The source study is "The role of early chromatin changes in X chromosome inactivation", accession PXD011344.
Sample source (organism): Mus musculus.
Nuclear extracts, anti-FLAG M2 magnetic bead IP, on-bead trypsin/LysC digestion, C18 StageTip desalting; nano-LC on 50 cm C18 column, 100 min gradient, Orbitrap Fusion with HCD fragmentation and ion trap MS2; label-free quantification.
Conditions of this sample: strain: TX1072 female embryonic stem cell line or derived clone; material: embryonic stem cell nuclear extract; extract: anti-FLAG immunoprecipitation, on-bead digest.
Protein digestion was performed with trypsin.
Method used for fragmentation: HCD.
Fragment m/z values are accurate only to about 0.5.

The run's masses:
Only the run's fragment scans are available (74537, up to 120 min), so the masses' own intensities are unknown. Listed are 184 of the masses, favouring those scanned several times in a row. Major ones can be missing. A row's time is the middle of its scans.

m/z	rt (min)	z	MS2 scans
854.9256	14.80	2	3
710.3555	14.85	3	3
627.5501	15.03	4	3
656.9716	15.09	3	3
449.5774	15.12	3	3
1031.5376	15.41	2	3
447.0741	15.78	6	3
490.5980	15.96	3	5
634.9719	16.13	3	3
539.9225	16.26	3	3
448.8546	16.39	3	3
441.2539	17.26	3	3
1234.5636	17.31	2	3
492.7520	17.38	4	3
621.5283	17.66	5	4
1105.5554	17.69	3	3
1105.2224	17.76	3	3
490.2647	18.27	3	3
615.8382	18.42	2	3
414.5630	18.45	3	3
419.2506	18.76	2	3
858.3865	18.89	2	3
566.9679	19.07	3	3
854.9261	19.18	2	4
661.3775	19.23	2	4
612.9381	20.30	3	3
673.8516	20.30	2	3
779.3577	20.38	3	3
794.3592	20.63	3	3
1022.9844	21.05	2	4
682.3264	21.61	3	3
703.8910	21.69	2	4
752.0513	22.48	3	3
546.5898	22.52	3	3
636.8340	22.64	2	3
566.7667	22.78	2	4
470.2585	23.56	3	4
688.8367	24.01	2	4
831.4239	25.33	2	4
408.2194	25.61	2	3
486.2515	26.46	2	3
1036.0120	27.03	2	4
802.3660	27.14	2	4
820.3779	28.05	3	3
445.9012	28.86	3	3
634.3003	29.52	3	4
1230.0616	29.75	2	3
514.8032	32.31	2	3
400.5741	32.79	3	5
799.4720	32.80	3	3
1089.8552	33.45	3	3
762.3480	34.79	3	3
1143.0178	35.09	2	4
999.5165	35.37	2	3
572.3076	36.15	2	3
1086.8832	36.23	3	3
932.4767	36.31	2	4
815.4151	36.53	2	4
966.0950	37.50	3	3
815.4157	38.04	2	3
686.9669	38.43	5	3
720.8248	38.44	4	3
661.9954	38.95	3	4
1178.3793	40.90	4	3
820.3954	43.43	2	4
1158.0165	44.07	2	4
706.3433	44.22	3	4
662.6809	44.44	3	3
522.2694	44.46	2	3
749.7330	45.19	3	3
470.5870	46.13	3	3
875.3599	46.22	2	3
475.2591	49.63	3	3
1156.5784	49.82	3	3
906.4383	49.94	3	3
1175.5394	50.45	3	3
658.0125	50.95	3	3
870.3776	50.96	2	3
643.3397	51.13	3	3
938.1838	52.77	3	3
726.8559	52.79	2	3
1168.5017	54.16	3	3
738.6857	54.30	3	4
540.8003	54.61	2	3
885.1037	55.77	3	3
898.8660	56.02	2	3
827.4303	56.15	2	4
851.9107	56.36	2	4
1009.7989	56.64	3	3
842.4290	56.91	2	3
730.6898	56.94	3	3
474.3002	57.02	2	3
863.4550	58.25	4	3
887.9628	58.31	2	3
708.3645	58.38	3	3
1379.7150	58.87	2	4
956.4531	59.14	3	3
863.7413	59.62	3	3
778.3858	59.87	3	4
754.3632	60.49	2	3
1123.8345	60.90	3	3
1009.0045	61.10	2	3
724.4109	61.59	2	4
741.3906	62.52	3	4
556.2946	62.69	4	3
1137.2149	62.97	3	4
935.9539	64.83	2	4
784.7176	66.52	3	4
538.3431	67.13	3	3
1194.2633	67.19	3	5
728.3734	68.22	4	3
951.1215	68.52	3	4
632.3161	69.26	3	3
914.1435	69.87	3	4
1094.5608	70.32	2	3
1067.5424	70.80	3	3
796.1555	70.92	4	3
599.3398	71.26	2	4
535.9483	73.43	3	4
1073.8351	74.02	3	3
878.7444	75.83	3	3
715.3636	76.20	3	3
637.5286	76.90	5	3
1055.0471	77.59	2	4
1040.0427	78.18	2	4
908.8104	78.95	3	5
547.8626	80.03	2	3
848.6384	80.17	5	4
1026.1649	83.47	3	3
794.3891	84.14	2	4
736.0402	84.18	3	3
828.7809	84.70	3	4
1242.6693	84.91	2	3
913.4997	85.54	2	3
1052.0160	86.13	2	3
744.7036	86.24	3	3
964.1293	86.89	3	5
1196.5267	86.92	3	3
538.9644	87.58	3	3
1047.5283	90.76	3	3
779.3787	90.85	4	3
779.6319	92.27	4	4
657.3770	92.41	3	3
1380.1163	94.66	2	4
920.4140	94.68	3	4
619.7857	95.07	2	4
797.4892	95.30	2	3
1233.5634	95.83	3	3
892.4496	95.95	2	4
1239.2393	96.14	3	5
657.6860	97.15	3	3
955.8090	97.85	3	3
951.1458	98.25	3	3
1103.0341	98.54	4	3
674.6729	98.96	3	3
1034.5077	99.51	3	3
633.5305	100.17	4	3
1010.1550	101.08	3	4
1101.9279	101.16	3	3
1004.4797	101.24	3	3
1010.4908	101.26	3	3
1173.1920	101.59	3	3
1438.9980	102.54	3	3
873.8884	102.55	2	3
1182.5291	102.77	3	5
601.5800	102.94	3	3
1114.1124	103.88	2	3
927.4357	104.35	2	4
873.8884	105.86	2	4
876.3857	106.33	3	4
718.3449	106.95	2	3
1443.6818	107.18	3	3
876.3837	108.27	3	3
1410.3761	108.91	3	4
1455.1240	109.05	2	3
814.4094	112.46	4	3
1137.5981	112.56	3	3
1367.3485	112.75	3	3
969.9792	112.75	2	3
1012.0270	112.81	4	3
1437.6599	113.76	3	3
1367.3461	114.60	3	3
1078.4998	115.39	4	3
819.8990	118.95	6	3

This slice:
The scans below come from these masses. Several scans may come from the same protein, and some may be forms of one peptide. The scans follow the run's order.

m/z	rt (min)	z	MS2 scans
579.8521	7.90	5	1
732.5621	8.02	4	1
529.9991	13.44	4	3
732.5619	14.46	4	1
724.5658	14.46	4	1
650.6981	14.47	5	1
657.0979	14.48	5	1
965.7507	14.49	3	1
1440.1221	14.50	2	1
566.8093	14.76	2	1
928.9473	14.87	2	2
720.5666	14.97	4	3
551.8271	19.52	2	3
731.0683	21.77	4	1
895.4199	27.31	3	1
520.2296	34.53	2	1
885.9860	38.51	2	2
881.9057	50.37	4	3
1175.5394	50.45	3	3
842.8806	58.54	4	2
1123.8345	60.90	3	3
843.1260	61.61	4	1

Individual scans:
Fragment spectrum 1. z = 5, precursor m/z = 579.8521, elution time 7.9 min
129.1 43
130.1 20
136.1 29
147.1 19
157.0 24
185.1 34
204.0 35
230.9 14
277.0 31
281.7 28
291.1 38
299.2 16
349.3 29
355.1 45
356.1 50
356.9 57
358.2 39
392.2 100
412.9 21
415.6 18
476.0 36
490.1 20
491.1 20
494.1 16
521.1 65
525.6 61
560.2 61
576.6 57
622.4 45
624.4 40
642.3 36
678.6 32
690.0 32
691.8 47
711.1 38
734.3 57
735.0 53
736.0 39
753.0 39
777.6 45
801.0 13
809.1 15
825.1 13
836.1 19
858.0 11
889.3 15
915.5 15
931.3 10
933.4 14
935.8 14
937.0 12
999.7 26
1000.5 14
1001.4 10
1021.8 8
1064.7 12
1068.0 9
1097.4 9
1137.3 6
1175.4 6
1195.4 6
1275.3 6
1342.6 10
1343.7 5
Assigned peaks: y1-H2O 129.1, y1 147.1, y2 204.0, b2 277.0, y3 291.1, y4 392.2, b4 494.1, y5 521.1, y6 622.4, b14++ 809.1, b20++ 1137.3
Candidates, best first:
1. M[+15.9949]ENCLGDSRHEAEKPETSENTETSGK - strong, 90%
Source protein: LIM domain and actin-binding protein 1 (Lima1, Q9ERG0)

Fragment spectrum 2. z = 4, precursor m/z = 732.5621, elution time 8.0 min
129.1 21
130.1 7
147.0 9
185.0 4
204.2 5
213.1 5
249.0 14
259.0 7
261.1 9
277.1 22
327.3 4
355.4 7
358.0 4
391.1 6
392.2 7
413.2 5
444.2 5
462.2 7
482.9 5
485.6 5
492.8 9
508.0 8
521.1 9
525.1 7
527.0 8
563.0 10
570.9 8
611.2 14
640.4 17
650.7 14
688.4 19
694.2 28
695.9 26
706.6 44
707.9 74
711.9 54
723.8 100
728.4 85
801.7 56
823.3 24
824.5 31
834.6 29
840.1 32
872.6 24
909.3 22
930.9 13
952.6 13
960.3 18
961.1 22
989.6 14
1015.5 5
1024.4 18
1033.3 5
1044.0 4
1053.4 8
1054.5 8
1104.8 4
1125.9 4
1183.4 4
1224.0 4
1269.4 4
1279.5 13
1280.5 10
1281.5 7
Relative to scan 1, the neutral mass is about 32.00 Da heavier. Recurring here: scan 1's b2, y1, y2, y4 and y5.
Assigned peaks: y1-H2O 129.1, y1 147.0, y2 204.2, a2 249.0, b2-H2O 259.0, y5++ 261.1, b2 277.1, b3 391.1, y4 392.2, b13+++ or b4-H2O 508.0, y5 521.1, a5 611.2, y12++ 640.4, b18+++ 688.4, y19+++ 706.6, prec-H2O++++ 728.4, y22+++ 801.7, b14++ 824.5, y9 952.6, y18++ 1015.5, y10 1053.4, y23++ 1269.4, y12 1279.5, y12 iso1 1280.5
Candidates, best first:
1. M[+15.9949]ENC[+31.9898]LGDSRHEAEKPETSENTETSGK - moderate, 75%
2. anything else - very weak, 25%
Source protein: LIM domain and actin-binding protein 1 (Lima1, Q9ERG0), if the peptide is right

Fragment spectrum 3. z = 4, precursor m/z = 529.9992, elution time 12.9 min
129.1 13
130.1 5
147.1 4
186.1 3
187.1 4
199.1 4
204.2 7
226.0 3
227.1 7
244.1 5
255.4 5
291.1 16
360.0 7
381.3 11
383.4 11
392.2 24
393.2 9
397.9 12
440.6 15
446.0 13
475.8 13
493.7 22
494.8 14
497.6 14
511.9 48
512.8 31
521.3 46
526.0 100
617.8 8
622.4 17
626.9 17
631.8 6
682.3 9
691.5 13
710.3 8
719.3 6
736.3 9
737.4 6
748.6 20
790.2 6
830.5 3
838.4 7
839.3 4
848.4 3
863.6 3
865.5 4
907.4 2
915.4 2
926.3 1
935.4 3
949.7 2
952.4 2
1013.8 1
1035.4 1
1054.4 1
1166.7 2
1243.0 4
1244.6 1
Compared with scan 1, the neutral mass is about 778.26 Da lighter. Shared peaks include that scan's y1, y2, y3, y4, y5 and y6. Shifted by that mass, divided by the ion's charge: that scan's b20++ to 748.6 (b13++ here).
Assigned peaks: y1-H2O 129.1, y1 147.1, y2-H2O 186.1, y2-NH3 187.1, y2 204.2, b2-H2O 226.0, b2-NH3 227.1, b2 244.1, y3 291.1, b3 381.3, y4 392.2, y4 iso1 393.2, y5 521.3, b11-H2O++ 617.8, y6 622.4, b11++ 626.9, a6 or b12-H2O++ 682.3, b12++ 691.5, b6 710.3, y7-NH3 719.3, y7 736.3, b13++ 748.6, b7 838.4, b7 iso1 839.3, y8-NH3 848.4, b15++ 863.6, y8 865.5, b8 935.4, y9 952.4
Candidates, best first:
1. SRHEAEKPETSENTETSGK - very strong, 99%
Source protein: LIM domain and actin-binding protein 1 (Lima1, Q9ERG0)

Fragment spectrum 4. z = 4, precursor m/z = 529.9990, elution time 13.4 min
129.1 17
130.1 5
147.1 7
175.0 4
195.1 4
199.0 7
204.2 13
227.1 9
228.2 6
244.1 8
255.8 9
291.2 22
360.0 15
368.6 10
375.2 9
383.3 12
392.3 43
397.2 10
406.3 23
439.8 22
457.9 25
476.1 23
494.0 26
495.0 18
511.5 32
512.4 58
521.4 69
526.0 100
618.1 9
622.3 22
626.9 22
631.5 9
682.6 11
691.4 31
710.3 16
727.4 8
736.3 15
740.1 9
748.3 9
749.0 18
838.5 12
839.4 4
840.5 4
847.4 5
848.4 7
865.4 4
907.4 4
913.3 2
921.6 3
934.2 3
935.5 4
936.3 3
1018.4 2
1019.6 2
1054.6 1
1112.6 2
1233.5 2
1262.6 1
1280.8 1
Same precursor as scan 3. Shared peaks include scan 3's y1, y2, y3, y4, y5, y6, y7 and y8.
Assigned peaks: y1-H2O 129.1, y1 147.1, y2 204.2, b2-NH3 227.1, b2 244.1, b4++ 255.8, y3 291.2, y7++ 368.6, y4-NH3 375.2, y4 392.3, y5 521.4, prec-H2O++++ 526.0, b11-H2O++ 618.1, y6 622.3, b11++ 626.9, y12-H2O++ 631.5, b12-H2O++ 682.6, b12++ 691.4, b6 710.3, y7 736.3, b13++ 748.3, b7 838.5, b7 iso1 839.4, y8-H2O 847.4, y8-NH3 848.4, y8 865.4, a8 907.4, b8 935.5
Candidates, best first:
1. SRHEAEKPETSENTETSGK - very strong, 99%
Source protein: LIM domain and actin-binding protein 1 (Lima1, Q9ERG0)

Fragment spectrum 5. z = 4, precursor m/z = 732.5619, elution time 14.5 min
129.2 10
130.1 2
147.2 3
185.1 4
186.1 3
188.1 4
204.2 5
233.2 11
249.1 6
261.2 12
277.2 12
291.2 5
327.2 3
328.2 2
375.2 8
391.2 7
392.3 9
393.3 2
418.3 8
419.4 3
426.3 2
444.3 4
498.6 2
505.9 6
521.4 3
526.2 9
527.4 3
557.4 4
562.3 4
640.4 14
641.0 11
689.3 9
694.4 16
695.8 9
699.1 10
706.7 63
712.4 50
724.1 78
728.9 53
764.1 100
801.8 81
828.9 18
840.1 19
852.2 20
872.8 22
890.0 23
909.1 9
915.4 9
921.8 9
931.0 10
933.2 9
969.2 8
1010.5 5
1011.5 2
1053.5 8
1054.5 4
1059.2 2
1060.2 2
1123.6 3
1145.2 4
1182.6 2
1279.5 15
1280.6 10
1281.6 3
Compared with scan 1, the neutral mass is about 31.99 Da heavier. The peaks in common include that scan's y1, y2, y3, y4 and y5. Shifted by that mass: scan 1's b4 to 526.2.
Assigned peaks: y1-H2O 129.2, y1 147.2, y2 204.2, a2 233.2, b2 261.2, y3 291.2, y4 392.3, y4 iso1 393.3, y5 521.4, b4 526.2, y12++ 640.4, y19+++ 706.7, y21+++ 764.1, y22+++ 801.8, y23+++ 852.2, y24+++ 890.0, b24+++ 909.1, y25+++ 933.2, y10 1053.5, y19++ 1059.2, y11 1182.6, y12 1279.5, y12 iso1 1280.6
Candidates, best first:
1. MENC[+47.9847]LGDSRHEAEKPETSENTETSGK - strong, 90%
Source protein: LIM domain and actin-binding protein 1 (Lima1, Q9ERG0)

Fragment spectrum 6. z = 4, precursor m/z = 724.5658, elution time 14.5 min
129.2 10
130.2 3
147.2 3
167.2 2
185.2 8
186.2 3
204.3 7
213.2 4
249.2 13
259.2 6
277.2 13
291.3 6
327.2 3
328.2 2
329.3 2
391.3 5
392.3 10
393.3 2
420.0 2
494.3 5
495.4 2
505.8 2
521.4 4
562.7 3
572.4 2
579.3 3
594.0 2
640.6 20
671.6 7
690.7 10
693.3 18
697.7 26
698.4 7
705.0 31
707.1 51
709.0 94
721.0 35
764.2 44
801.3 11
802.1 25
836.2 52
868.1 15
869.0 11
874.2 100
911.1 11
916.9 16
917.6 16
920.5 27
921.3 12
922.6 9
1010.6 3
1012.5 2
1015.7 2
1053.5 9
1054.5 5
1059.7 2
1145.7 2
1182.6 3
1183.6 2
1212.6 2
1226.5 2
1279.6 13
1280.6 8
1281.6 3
The same neutral mass as scan 1, at another charge, but 7 min later. Shared peaks include that scan's b2, b4, y1, y2, y3, y4 and y5.
Assigned peaks: y1-H2O 129.2, y1 147.2, y2 204.3, a2 249.2, b2-H2O 259.2, b2 277.2, y3 291.3, b3 391.3, y4 392.3, y4 iso1 393.3, b4 494.3, b4 iso1 495.4, y5 521.4, a5 579.3, y12++ 640.6, b19+++ 721.0, y21+++ 764.2, y23+++ 836.2, y24+++ 874.2, y25+++ 916.9, y18++ 1015.7, y10 1053.5, y10 iso1 1054.5, y11 1182.6, y11 iso1 1183.6, y12 1279.6, y12 iso1 1280.6
Candidates, best first:
1. M[+15.9949]ENCLGDSRHEAEKPETSENTETSGK - very strong, 99%
Source protein: LIM domain and actin-binding protein 1 (Lima1, Q9ERG0)

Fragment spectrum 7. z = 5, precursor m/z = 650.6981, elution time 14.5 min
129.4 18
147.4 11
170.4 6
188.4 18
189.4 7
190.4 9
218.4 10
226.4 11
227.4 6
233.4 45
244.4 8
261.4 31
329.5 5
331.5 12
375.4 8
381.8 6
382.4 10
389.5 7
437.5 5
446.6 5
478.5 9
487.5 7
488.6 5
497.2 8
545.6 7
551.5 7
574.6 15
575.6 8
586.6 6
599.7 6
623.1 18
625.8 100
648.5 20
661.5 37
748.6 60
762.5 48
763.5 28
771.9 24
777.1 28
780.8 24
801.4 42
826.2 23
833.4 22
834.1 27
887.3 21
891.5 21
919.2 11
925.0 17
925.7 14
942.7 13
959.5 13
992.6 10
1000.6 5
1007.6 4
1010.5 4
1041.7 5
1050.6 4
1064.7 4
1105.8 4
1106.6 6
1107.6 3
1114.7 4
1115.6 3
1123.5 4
Compared with scan 5, the neutral mass is about 322.24 Da heavier. Shared peaks include scan 5's b2 and y1. Shifted by that mass, divided by the ion's charge: scan 5's y23+++ to 959.5 (y26+++ here).
Assigned peaks: y1-H2O 129.4, y1 147.4, b3++ 188.4, a2 233.4, b2 261.4, y6++ 331.5, b3 375.4, y3 389.5, y8++ 446.6, b4 478.5, y9++ 497.2, y5 574.6, y5 iso1 575.6, b6 648.5, y6 661.5, y7 762.5, y14++ 777.1, b8-NH3 833.4, y8 891.5, y25+++ 925.0, y26+++ 959.5, y9 or b27+++ 992.6, y10 1106.6, y10 iso1 1107.6
Candidates, best first:
1. MENCLGDSRHEAEKPETSENTETSGKIEK - very strong, 99%
Source protein: LIM domain and actin-binding protein 1 (Lima1, Q9ERG0)

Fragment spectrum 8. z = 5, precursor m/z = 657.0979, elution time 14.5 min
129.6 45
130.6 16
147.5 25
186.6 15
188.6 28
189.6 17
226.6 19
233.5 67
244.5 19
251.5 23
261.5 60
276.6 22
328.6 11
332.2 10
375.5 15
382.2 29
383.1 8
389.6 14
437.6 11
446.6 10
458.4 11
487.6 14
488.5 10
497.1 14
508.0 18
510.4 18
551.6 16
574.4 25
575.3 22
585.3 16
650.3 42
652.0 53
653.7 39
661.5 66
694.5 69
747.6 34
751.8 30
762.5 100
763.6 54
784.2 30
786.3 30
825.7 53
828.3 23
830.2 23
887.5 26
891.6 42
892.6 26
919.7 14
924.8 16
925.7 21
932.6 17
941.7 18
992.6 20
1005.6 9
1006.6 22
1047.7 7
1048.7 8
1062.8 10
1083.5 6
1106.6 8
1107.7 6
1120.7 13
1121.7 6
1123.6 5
Against scan 7, the neutral mass is about 32.00 Da heavier. Shared peaks include scan 7's y5, y6, y7, y8, y9++ and y10. Shifted by that mass: that scan's b4 to 510.4.
Assigned peaks: y9++ 497.1, b4 510.4, y5 574.4, prec-H2O^5 653.7, y6 661.5, y7 762.5, y7 iso1 763.6, y15++ 825.7, y22+++ 830.2, y24+++ 887.5, y8 891.6, y8 iso1 892.6, y9 992.6, y10 1106.6, y10 iso1 1107.7
Candidates, best first:
1. MENC[+31.9898]LGDSRHEAEKPETSENTETSGKIEK - moderate, 80%
2. anything else - very weak, 20%
Source protein: LIM domain and actin-binding protein 1 (Lima1, Q9ERG0), if the peptide is right

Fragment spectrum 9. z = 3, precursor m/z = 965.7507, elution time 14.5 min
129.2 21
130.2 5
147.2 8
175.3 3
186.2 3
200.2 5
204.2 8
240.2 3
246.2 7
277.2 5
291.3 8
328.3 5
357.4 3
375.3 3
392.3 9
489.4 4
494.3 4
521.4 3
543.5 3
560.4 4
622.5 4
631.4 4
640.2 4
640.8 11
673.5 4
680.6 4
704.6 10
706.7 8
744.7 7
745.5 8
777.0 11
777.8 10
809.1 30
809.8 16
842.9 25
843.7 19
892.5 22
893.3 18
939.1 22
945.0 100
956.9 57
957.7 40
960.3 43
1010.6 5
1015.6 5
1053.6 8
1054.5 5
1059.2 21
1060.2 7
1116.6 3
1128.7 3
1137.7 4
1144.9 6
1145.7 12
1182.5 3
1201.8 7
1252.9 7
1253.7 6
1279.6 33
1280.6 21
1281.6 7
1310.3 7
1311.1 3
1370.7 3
Same neutral mass as scan 6, at another charge and at about the same time. Recurring here: that scan's y2, y3, y4, y5, y10, y11, y12 and y18++.
Assigned peaks: y1-H2O 129.2, y1 147.2, y2-H2O 186.2, y2 204.2, b2 277.2, y3 291.3, y4-NH3 375.3, y4 392.3, b4 494.3, y5 521.4, y6 622.5, b12++ 680.6, y13++ 704.6, b14++ 809.1, b24-H2O+++ or b24-NH3+++ 892.5, y18++ 1015.6, y10 1053.6, y10 iso1 1054.5, y19++ 1059.2, y20++ 1116.6, b20++ 1137.7, y11 1182.5, y22++ 1201.8, y12 1279.6, y12 iso1 1280.6, y24++ 1310.3
Candidates, best first:
1. M[+15.9949]ENCLGDSRHEAEKPETSENTETSGK - very strong, 99%
Source protein: LIM domain and actin-binding protein 1 (Lima1, Q9ERG0)

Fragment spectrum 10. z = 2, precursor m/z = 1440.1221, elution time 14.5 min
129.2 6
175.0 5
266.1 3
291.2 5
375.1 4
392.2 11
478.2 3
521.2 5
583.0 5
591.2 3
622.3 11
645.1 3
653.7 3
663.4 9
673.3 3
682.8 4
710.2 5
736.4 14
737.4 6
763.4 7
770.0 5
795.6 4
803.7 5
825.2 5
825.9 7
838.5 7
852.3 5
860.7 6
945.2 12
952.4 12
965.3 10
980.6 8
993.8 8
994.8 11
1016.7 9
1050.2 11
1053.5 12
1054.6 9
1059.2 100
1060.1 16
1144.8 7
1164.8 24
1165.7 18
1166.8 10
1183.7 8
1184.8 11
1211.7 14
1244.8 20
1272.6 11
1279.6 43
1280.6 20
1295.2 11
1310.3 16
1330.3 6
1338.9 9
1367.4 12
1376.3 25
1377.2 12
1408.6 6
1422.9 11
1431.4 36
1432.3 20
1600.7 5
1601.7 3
Against scan 1, the neutral mass is about 15.99 Da lighter. Recurring here: scan 1's y3, y4, y5 and y6. Moved by the same mass: that scan's b4 to 478.2.
Assigned peaks: y1-H2O 129.2, y3 291.2, b3 375.1, y4 392.2, b4 478.2, y5 521.2, b5 591.2, y6 622.3, y7 736.4, y7 iso1 737.4, b7 763.4, y15-H2O++ 795.6, y9 952.4, y19-H2O++ 1050.2, y10 1053.5, y10 iso1 1054.6, y19++ 1059.2, b11 1272.6, y12 1279.6, y12 iso1 1280.6, b23++ 1295.2, y24++ 1310.3, prec-H2O++ 1431.4, b14 1600.7, b14 iso1 1601.7
Candidates, best first:
1. MENCLGDSRHEAEKPETSENTETSGK - very strong, 99%
Source protein: LIM domain and actin-binding protein 1 (Lima1, Q9ERG0)

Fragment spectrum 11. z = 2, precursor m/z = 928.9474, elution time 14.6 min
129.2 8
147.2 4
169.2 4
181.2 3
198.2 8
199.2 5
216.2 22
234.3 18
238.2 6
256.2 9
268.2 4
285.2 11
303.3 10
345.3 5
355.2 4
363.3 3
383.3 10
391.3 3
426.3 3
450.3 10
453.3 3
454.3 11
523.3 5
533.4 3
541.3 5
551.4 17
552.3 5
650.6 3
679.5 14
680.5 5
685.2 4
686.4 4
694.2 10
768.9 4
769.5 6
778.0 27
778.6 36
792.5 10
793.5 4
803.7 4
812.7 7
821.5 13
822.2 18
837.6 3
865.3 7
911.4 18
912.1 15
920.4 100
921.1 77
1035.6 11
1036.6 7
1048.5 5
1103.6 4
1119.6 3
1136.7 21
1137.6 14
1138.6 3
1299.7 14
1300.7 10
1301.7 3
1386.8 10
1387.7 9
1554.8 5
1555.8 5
Assigned peaks: y1-H2O 129.2, y1 147.2, b2-H2O 198.2, b2 216.2, y2 234.3, b3-H2O 285.2, b3 303.3, y3-H2O 345.3, y3 363.3, b4-NH3 383.3, y4 450.3, b5-H2O 453.3, b5-NH3 454.3, y5-H2O 533.4, b6-NH3 541.3, y5 551.4, y5 iso1 552.3, y11++ 650.6, y6 679.5, y6 iso1 680.5, y12++ 694.2, y14++ 778.0, y7 792.5, y7 iso1 793.5, y15++ 821.5, prec-H2O++ 920.4, y9 1035.6, y9 iso1 1036.6, b10-NH3 1048.5, y10-NH3 1119.6, y10 1136.7, y10 iso1 1137.6, y11 1299.7, y11 iso1 1300.7, y12 1386.8, y12 iso1 1387.7, y14 1554.8, y14 iso1 1555.8
Candidates, best first:
1. QSSPASYTNELKTSESK - very strong, 99%
Source protein: LIM domain and actin-binding protein 1 (Lima1, Q9ERG0)

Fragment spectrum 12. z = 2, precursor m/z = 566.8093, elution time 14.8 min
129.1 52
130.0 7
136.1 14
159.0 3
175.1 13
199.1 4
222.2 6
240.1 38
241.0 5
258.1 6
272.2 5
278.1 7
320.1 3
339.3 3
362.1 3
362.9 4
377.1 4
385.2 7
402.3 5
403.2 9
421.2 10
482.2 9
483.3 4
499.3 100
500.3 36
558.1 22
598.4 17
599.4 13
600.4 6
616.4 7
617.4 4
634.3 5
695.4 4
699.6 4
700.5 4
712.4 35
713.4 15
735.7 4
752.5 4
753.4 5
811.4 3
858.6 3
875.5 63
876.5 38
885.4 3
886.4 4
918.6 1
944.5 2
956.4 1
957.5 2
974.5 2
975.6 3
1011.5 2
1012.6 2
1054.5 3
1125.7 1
Assigned peaks: Y immonium 136.1, y1 175.1, b2-H2O 240.1, b2 258.1, y2-NH3 272.2, y3-NH3 385.2, y3 402.3, b3-H2O 403.2, b3 421.2, y4-NH3 482.2, y4 499.3, y4 iso1 500.3, prec-H2O++ 558.1, y5 598.4, b5-H2O 616.4, b5 634.3, y6-NH3 695.4, y6 712.4, y7 875.5, y7 iso1 876.5
Candidates, best first:
1. EKYNVPLNR - very strong, 99%
Source protein: LIM domain and actin-binding protein 1 (Lima1, Q9ERG0)

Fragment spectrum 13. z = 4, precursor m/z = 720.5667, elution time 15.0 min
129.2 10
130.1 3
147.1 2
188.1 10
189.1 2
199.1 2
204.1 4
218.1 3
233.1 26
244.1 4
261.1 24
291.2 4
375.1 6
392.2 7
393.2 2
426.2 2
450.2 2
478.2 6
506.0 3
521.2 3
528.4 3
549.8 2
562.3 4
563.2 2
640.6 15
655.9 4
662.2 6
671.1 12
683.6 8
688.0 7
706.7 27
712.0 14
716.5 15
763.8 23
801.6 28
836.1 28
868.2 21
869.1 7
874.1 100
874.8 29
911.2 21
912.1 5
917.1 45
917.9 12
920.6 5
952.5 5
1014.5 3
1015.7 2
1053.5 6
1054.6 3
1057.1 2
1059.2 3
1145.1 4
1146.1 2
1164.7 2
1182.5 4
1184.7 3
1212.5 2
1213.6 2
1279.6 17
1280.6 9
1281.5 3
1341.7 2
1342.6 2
Same neutral mass as scan 10, in a different charge state and at about the same time. Shared peaks include scan 10's b4, y3, y4, y5, y9, y10, y12 and y19++.
Assigned peaks: y1-H2O 129.2, y1 147.1, y2 204.1, a2 233.1, b2 261.1, y3 291.2, y4 392.2, y4 iso1 393.2, a4 450.2, b4 478.2, y5 521.2, y12++ 640.6, y19+++ 706.7, prec-H2O++++ 716.5, y21+++ 763.8, y23+++ 836.1, y24+++ 874.1, y25+++ 917.1, y9 952.5, y10 1053.5, y10 iso1 1054.6, y19++ 1059.2, y21++ 1145.1, y11 1182.5, y12 1279.6, y12 iso1 1280.6
Candidates, best first:
1. MENCLGDSRHEAEKPETSENTETSGK - very strong, 99%
Source protein: LIM domain and actin-binding protein 1 (Lima1, Q9ERG0)

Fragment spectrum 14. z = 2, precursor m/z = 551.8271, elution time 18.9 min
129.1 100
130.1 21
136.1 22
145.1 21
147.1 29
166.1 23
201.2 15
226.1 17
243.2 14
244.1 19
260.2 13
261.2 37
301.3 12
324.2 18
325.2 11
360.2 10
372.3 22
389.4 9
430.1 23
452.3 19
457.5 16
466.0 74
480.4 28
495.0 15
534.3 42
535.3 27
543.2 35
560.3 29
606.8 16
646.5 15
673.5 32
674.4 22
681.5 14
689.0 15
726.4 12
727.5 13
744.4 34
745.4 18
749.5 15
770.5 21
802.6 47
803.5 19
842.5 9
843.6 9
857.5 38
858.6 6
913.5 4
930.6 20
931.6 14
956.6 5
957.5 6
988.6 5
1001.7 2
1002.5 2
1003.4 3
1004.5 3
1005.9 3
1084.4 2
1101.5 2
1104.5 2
Assigned peaks: y1-H2O 129.1, a2 145.1, y1 147.1, y2-H2O 243.2, y2-NH3 244.1, y2 261.2, b3 301.3, y3 360.2, b7++ 372.3, b4 430.1, y8++ 466.0, prec-H2O++ 543.2, y5 560.3, y6 673.5, b7-NH3 726.4, y7 802.6, y7 iso1 803.5, b8 842.5, y8-NH3 913.5, y8 930.6, y8 iso1 931.6, b9 956.6, y9 1001.7
Candidates, best first:
1. TAKELSLVNK - very strong, 99%
Source protein: LIM domain and actin-binding protein 1 (Lima1, Q9ERG0)

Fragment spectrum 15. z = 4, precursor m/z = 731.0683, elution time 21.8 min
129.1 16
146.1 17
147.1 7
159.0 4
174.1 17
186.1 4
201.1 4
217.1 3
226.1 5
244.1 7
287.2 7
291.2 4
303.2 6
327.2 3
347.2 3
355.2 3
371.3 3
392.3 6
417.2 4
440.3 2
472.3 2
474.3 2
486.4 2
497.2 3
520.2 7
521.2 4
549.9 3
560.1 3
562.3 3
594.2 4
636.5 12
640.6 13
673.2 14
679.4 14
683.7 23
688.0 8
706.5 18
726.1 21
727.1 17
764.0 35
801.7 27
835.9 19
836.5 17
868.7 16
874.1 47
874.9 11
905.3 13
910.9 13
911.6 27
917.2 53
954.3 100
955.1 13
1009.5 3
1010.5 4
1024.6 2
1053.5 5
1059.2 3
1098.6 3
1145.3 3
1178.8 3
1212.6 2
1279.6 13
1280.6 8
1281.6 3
Relative to scan 13, the neutral mass is about 42.01 Da heavier. The peaks in common include scan 13's y12++, y19++, y19+++, y21++, y21+++, y23+++, y24+++ and y25+++. Shifted by that mass: scan 13's b2 to 303.2, b4 to 520.2.
Assigned peaks: y1-H2O 129.1, a1 or y3++ 146.1, b1 174.1, y2-H2O 186.1, y3 291.2, b2 303.2, y4 392.3, b3 417.2, b4 520.2, y12++ 640.6, b6-NH3 673.2, y19+++ 706.5, y21+++ 764.0, y22+++ 801.7, y23+++ 835.9, y16++ 868.7, y24+++ 874.1, y25-H2O+++ 910.9, y25+++ 917.2, y10 1053.5, y19++ 1059.2, y21++ 1145.3, y12 1279.6, y12 iso1 1280.6
Candidates, best first:
1. [+42.0106]-MENCLGDSRHEAEKPETSENTETSGK - very strong, 99%
Source protein: LIM domain and actin-binding protein 1 (Lima1, Q9ERG0)

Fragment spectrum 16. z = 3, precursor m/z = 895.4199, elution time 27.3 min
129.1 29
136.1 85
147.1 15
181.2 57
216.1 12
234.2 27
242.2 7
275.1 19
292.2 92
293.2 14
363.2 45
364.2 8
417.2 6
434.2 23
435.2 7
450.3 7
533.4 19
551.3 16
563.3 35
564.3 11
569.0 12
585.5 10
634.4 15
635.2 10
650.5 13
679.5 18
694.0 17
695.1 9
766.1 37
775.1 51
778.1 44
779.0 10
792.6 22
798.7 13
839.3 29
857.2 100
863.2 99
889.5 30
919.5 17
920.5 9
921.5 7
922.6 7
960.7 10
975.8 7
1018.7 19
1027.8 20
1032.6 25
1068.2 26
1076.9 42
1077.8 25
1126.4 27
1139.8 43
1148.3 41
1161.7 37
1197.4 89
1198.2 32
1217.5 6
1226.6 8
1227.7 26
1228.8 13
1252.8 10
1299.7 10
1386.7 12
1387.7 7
Assigned peaks: y1-H2O 129.1, Y immonium 136.1, y1 147.1, y2-H2O 216.1, y2 234.2, b2-NH3 275.1, b2 292.2, y3 or b3 363.2, b4-NH3 417.2, b4 434.2, b4 iso1 435.2, y4 450.3, b5 533.4, y5 551.3, y6 679.5, y12++ 694.0, y14++ 778.1, y22+++ 798.7, prec-H3PO4+++ 863.2, prec-H2O+++ 889.5, y8 921.5, b19-H3PO4++ 1018.7, b10-H3PO4 1032.6, y19++ 1076.9, y20++ 1126.4, y22-H3PO4++ 1148.3, y21++ or b21++ 1161.7, y22++ 1197.4, y11 1299.7, y12 1386.7, y12 iso1 1387.7
Candidates, best first:
1. YQAAVSKQSS[+79.9663]PASYTNELKTSESK - weak, 45%
2. YQAAVS[+79.9663]KQSSPASYTNELKTSESK - very weak, 35%
3. YQAAVSKQS[+79.9663]SPASYTNELKTSESK - very weak, 15%
Source protein: LIM domain and actin-binding protein 1 (Lima1, Q9ERG0)

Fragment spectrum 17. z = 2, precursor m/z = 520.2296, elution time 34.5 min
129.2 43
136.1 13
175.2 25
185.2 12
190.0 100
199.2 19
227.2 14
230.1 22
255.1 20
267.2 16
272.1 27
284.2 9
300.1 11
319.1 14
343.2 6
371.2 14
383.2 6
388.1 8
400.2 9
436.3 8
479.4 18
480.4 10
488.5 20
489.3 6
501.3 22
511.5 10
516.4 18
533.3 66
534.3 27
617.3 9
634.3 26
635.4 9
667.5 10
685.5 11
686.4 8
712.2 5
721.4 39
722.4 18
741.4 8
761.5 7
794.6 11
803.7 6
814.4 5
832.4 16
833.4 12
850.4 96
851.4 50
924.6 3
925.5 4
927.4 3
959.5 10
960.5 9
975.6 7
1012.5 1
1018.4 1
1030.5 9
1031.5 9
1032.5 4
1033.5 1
Assigned peaks: y1 175.2, b1 190.0, y4++ 267.2, y2-NH3 272.1, b2 319.1, b3-H2O 388.1, y3 436.3, prec-H2O++ 511.5, y4 533.3, y4 iso1 534.3, y5-NH3 617.3, y5 634.3, y5 iso1 635.4, y6 721.4, y6 iso1 722.4, y7-H2O 832.4, y7 850.4, y7 iso1 851.4
Candidates, best first:
1. [+42.0106]-M[+15.9949]ESTPFNR - very strong, 99%
Source protein: LIM domain and actin-binding protein 1 (Lima1, Q9ERG0)

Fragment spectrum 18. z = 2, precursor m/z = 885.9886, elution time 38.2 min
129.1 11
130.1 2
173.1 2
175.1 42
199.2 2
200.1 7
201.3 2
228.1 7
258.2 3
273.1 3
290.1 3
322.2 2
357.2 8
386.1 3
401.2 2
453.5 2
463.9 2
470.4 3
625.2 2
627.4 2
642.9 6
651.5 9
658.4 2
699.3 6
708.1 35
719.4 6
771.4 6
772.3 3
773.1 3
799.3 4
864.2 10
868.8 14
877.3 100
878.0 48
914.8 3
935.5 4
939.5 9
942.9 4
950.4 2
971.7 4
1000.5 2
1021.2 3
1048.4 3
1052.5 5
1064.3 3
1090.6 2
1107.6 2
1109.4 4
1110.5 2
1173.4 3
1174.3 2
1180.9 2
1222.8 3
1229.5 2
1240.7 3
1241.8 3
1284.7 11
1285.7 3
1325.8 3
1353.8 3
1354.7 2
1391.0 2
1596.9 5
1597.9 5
Assigned peaks: y1 175.1, a2 200.1, b2 228.1, y2-NH3 273.1, y2 290.1, b3 357.2, y3-NH3 401.2, b4 470.4, y11++ 651.5, y12++ 708.1, y6 719.4, prec-H2O++ 877.3, y8 935.5, y9 1048.4, b9 1052.5, b11-H2O 1222.8, b11 1240.7, y11-NH3 1284.7, y11-NH3 iso1 1285.7, a12 1325.8, b12 1353.8, b12 iso1 1354.7, b14 1596.9, b14 iso1 1597.9
Candidates, best first:
1. NLELPRLSETSIKDR - very strong, 99%
Source protein: LIM domain and actin-binding protein 1 (Lima1, Q9ERG0)

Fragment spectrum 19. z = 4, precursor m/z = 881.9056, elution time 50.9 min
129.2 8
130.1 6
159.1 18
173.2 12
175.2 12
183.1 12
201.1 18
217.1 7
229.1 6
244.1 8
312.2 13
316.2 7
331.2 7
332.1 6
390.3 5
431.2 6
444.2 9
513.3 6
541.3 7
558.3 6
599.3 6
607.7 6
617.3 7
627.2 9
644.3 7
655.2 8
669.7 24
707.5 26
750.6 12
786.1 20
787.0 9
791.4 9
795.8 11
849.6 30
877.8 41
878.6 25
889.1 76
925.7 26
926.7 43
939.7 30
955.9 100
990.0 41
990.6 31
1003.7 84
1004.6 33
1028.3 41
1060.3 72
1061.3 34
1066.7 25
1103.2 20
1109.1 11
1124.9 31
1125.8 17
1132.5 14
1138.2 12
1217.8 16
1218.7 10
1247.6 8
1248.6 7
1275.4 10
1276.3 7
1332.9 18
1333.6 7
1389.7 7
Assigned peaks: W immonium 159.1, a2 173.2, y1 175.2, b2-H2O 183.1, b2 201.1, b3-H2O 312.2, b6++ 331.2, y3 390.3, b8++ 431.2, b4 444.2, b5-NH3 541.3, b5 558.3, y16+++ 607.7, b6-NH3 644.3, y11++ 655.2, y19+++ 669.7, y20+++ 707.5, y14++ 786.1, prec-H2O++++ 877.8, y24+++ 889.1, y25+++ 926.7, y17++ 939.7, y26+++ 955.9, y27+++ 990.0, y19++ 1003.7, y28+++ 1028.3, y20++ 1060.3, y21++ 1124.9, y31+++ 1138.2, y22++ or b23++ 1217.8, y23++ 1275.4, y24++ 1332.9
Candidates, best first:
1. LSENNCSLDDWEIGAGHLSSSAFNSEKNESKR - very strong, 99%
Source protein: LIM domain and actin-binding protein 1 (Lima1, Q9ERG0)

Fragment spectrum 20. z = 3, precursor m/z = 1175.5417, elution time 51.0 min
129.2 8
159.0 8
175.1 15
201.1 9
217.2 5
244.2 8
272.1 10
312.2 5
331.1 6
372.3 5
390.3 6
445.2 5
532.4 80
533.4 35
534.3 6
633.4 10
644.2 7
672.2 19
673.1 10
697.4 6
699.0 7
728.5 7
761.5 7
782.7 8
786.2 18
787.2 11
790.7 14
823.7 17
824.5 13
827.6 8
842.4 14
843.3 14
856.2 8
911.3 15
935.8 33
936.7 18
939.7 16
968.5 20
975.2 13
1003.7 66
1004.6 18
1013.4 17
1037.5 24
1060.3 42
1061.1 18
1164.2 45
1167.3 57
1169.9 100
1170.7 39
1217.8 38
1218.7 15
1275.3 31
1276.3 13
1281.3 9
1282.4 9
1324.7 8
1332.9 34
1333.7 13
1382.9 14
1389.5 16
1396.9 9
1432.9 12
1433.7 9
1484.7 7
Same neutral mass as scan 19, at another charge and at about the same time. Recurring here: scan 19's y1, y3, y14++, y17++, y19++, y20++, y23++ and y24++.
Assigned peaks: W immonium 159.0, y1 175.1, b2 201.1, b3-H2O 312.2, b6++ 331.1, y3-H2O 372.3, y3 390.3, y5 633.4, b6-NH3 644.2, y12++ 699.0, y6 761.5, y14++ 786.2, y15++ 842.4, y16++ 911.3, y17++ 939.7, y18++ 975.2, y19++ 1003.7, y20++ 1060.3, prec-H2O+++ 1169.9, y22++ or b23++ 1217.8, y23++ 1275.3, y24++ 1332.9, b26++ 1382.9, b12-NH3 or y25++ 1389.5, y12 1396.9, y26++ 1432.9, y27++ 1484.7
Candidates, best first:
1. LSENNCSLDDWEIGAGHLSSSAFNSEKNESKR - very strong, 99%
Source protein: LIM domain and actin-binding protein 1 (Lima1, Q9ERG0)

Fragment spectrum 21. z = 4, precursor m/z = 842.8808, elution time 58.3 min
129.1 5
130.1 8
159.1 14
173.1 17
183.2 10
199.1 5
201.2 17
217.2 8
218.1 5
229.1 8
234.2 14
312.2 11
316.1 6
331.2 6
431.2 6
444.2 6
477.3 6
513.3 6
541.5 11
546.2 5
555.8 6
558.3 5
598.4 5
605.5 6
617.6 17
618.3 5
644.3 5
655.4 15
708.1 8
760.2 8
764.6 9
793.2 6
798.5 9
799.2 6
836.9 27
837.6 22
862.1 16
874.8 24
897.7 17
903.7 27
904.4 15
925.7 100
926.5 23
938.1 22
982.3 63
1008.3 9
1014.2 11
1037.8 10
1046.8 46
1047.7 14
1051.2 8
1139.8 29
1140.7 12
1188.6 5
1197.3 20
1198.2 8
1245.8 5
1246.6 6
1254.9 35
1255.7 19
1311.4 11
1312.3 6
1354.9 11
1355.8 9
Against scan 19, the neutral mass is about 156.10 Da lighter. The peaks in common include scan 19's b2, b4 and b5. Shifted by that mass, divided by the ion's charge: scan 19's y3 to 234.2 (y2 here), y14++ to 708.1 (y13++ here), y16+++ to 555.8 (y15+++ here), y19++ to 925.7 (y18++ here), y19+++ to 617.6 (y18+++ here).
Assigned peaks: y1-H2O 129.1, y1-NH3 130.1, W immonium 159.1, a2 173.1, b2-H2O 183.2, b2 201.2, y2-NH3 217.2, y2 234.2, b3-H2O 312.2, b4 444.2, y4 477.3, y15+++ 555.8, b5 558.3, y17+++ 598.4, y5 605.5, y18+++ 617.6, b6-NH3 644.3, y13++ 708.1, y21+++ or b13++ 760.2, y14++ 764.6, y22+++ 798.5, y23+++ 836.9, y24+++ 874.8, y25+++ 903.7, y18++ 925.7, y26+++ 938.1, y19++ 982.3, y28+++ 1014.2, y20++ 1046.8, y21++ 1139.8, y22++ 1197.3, y23-H2O++ 1245.8, y23++ 1254.9, y24++ 1311.4, y25++ 1354.9
Candidates, best first:
1. LSENNCSLDDWEIGAGHLSSSAFNSEKNESK - very strong, 99%
Source protein: LIM domain and actin-binding protein 1 (Lima1, Q9ERG0)

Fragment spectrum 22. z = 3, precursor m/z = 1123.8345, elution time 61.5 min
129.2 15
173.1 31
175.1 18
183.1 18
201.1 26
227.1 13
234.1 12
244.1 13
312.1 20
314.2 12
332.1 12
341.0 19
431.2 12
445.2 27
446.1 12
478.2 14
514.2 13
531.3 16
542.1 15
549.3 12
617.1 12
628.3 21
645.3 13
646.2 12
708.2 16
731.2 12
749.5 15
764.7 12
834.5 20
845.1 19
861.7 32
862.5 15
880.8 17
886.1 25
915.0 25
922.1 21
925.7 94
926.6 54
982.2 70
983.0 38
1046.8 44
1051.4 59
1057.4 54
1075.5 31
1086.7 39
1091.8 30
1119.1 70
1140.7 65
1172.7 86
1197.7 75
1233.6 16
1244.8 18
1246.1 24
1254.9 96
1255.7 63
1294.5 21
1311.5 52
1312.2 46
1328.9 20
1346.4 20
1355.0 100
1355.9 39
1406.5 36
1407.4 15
Relative to scan 21, the neutral mass is about 0.99 Da heavier. Recurring here: scan 21's b2, y2, y22++, y23++ and y25++.
Assigned peaks: y1-H2O 129.2, a2 173.1, b2-H2O 183.1, b2 201.1, y2 234.1, b3-H2O 312.1, y4 478.2, b8 or y16++ 861.7, y29+++ 1057.4, b30+++ 1075.5, y22++ 1197.7, y23++ 1254.9, y12 1328.9, y25-H2O++ 1346.4, y25++ 1355.0, b12 or y26++ 1406.5
Candidates, best first:
1. LSENNCSLDDWEIGAGHLSSSAFNSEKN[+0.9840]ESK - strong, 85%
2. LSEN[+0.9840]NCSLDDWEIGAGHLSSSAFNSEKNESK - very weak, 10%
Source protein: LIM domain and actin-binding protein 1 (Lima1, Q9ERG0)

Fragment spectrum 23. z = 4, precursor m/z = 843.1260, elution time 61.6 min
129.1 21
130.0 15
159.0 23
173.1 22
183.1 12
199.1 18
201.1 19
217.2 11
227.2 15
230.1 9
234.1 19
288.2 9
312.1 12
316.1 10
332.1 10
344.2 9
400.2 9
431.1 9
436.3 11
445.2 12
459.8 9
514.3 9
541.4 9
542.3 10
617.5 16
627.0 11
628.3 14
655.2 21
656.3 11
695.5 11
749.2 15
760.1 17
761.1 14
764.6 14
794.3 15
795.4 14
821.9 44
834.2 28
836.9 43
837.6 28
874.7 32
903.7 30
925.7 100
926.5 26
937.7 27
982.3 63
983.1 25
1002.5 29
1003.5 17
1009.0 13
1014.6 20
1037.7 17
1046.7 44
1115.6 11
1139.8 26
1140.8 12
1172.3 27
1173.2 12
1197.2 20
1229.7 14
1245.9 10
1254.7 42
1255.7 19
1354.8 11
Assigned peaks: y1-H2O 129.1, W immonium 159.0, a2 173.1, b2-H2O 183.1, b2 201.1, y2-NH3 217.2, y2 234.1, b3-H2O 312.1, b4 445.2, y18+++ 617.5, y19+++ 655.2, b7 749.2, y14++ 764.6, y23+++ 836.9, y24+++ 874.7, y25+++ 903.7, y18++ 925.7, y19++ 982.3, y20++ 1046.7, y21++ 1139.8, y22++ 1197.2, y23++ 1254.7, y25++ 1354.8
Candidates, best first:
1. LSEN[+0.9840]NCSLDDWEIGAGHLSSSAFNSEKNESK - weak, 50%
2. LSENNCSLDDWEIGAGHLSSSAFNSEKN[+0.9840]ESK - very weak, 25%
3. LSENN[+0.9840]CSLDDWEIGAGHLSSSAFNSEKNESK - very weak, 15%
4. LSENNCSLDDWEIGAGHLSSSAFN[+0.9840]SEKNESK - very weak, 5%
Source protein: LIM domain and actin-binding protein 1 (Lima1, Q9ERG0)

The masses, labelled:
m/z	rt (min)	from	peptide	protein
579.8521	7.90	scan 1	M[+15.9949]ENCLGDSRHEAEKPETSENTETSGK	Lima1
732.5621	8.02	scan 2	M[+15.9949]ENC[+31.9898]LGDSRHEAEKPETSENTETSGK (uncertain)	Lima1, if the peptide is right
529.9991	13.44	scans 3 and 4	SRHEAEKPETSENTETSGK	Lima1
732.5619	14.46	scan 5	MENC[+47.9847]LGDSRHEAEKPETSENTETSGK	Lima1
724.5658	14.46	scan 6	M[+15.9949]ENCLGDSRHEAEKPETSENTETSGK	Lima1
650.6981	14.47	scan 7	MENCLGDSRHEAEKPETSENTETSGKIEK	Lima1
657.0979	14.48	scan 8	MENC[+31.9898]LGDSRHEAEKPETSENTETSGKIEK (uncertain)	Lima1, if the peptide is right
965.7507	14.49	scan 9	M[+15.9949]ENCLGDSRHEAEKPETSENTETSGK	Lima1
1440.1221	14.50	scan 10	MENCLGDSRHEAEKPETSENTETSGK	Lima1
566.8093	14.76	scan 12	EKYNVPLNR	Lima1
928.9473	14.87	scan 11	QSSPASYTNELKTSESK	Lima1
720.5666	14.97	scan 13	MENCLGDSRHEAEKPETSENTETSGK	Lima1
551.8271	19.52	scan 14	TAKELSLVNK	Lima1
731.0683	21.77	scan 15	[+42.0106]-MENCLGDSRHEAEKPETSENTETSGK	Lima1
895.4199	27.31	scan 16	YQAAVSKQSS[+79.9663]PASYTNELKTSESK (site uncertain)	Lima1
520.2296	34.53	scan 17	[+42.0106]-M[+15.9949]ESTPFNR	Lima1
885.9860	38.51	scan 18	NLELPRLSETSIKDR	Lima1
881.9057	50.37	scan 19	LSENNCSLDDWEIGAGHLSSSAFNSEKNESKR	Lima1
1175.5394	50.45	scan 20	LSENNCSLDDWEIGAGHLSSSAFNSEKNESKR	Lima1
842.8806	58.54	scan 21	LSENNCSLDDWEIGAGHLSSSAFNSEKNESK	Lima1
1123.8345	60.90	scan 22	LSENNCSLDDWEIGAGHLSSSAFNSEKN[+0.9840]ESK (site uncertain)	Lima1
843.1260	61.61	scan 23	LSEN[+0.9840]NCSLDDWEIGAGHLSSSAFNSEKNESK (site uncertain)	Lima1

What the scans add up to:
- Scans 1, 3, 4, 5, 6, 7, 9, 10, 11, 12, 13, 14, 15, 16, 17, 18, 19, 20, 21, 22 and 23: 11 peptides of LIM domain and actin-binding protein 1 (Lima1, Q9ERG0). These scans cover residues 1-8, 19-28, 161-196, 224-270 and 274-297 of its 753 residues. Scans 2 and 8 may belong here too.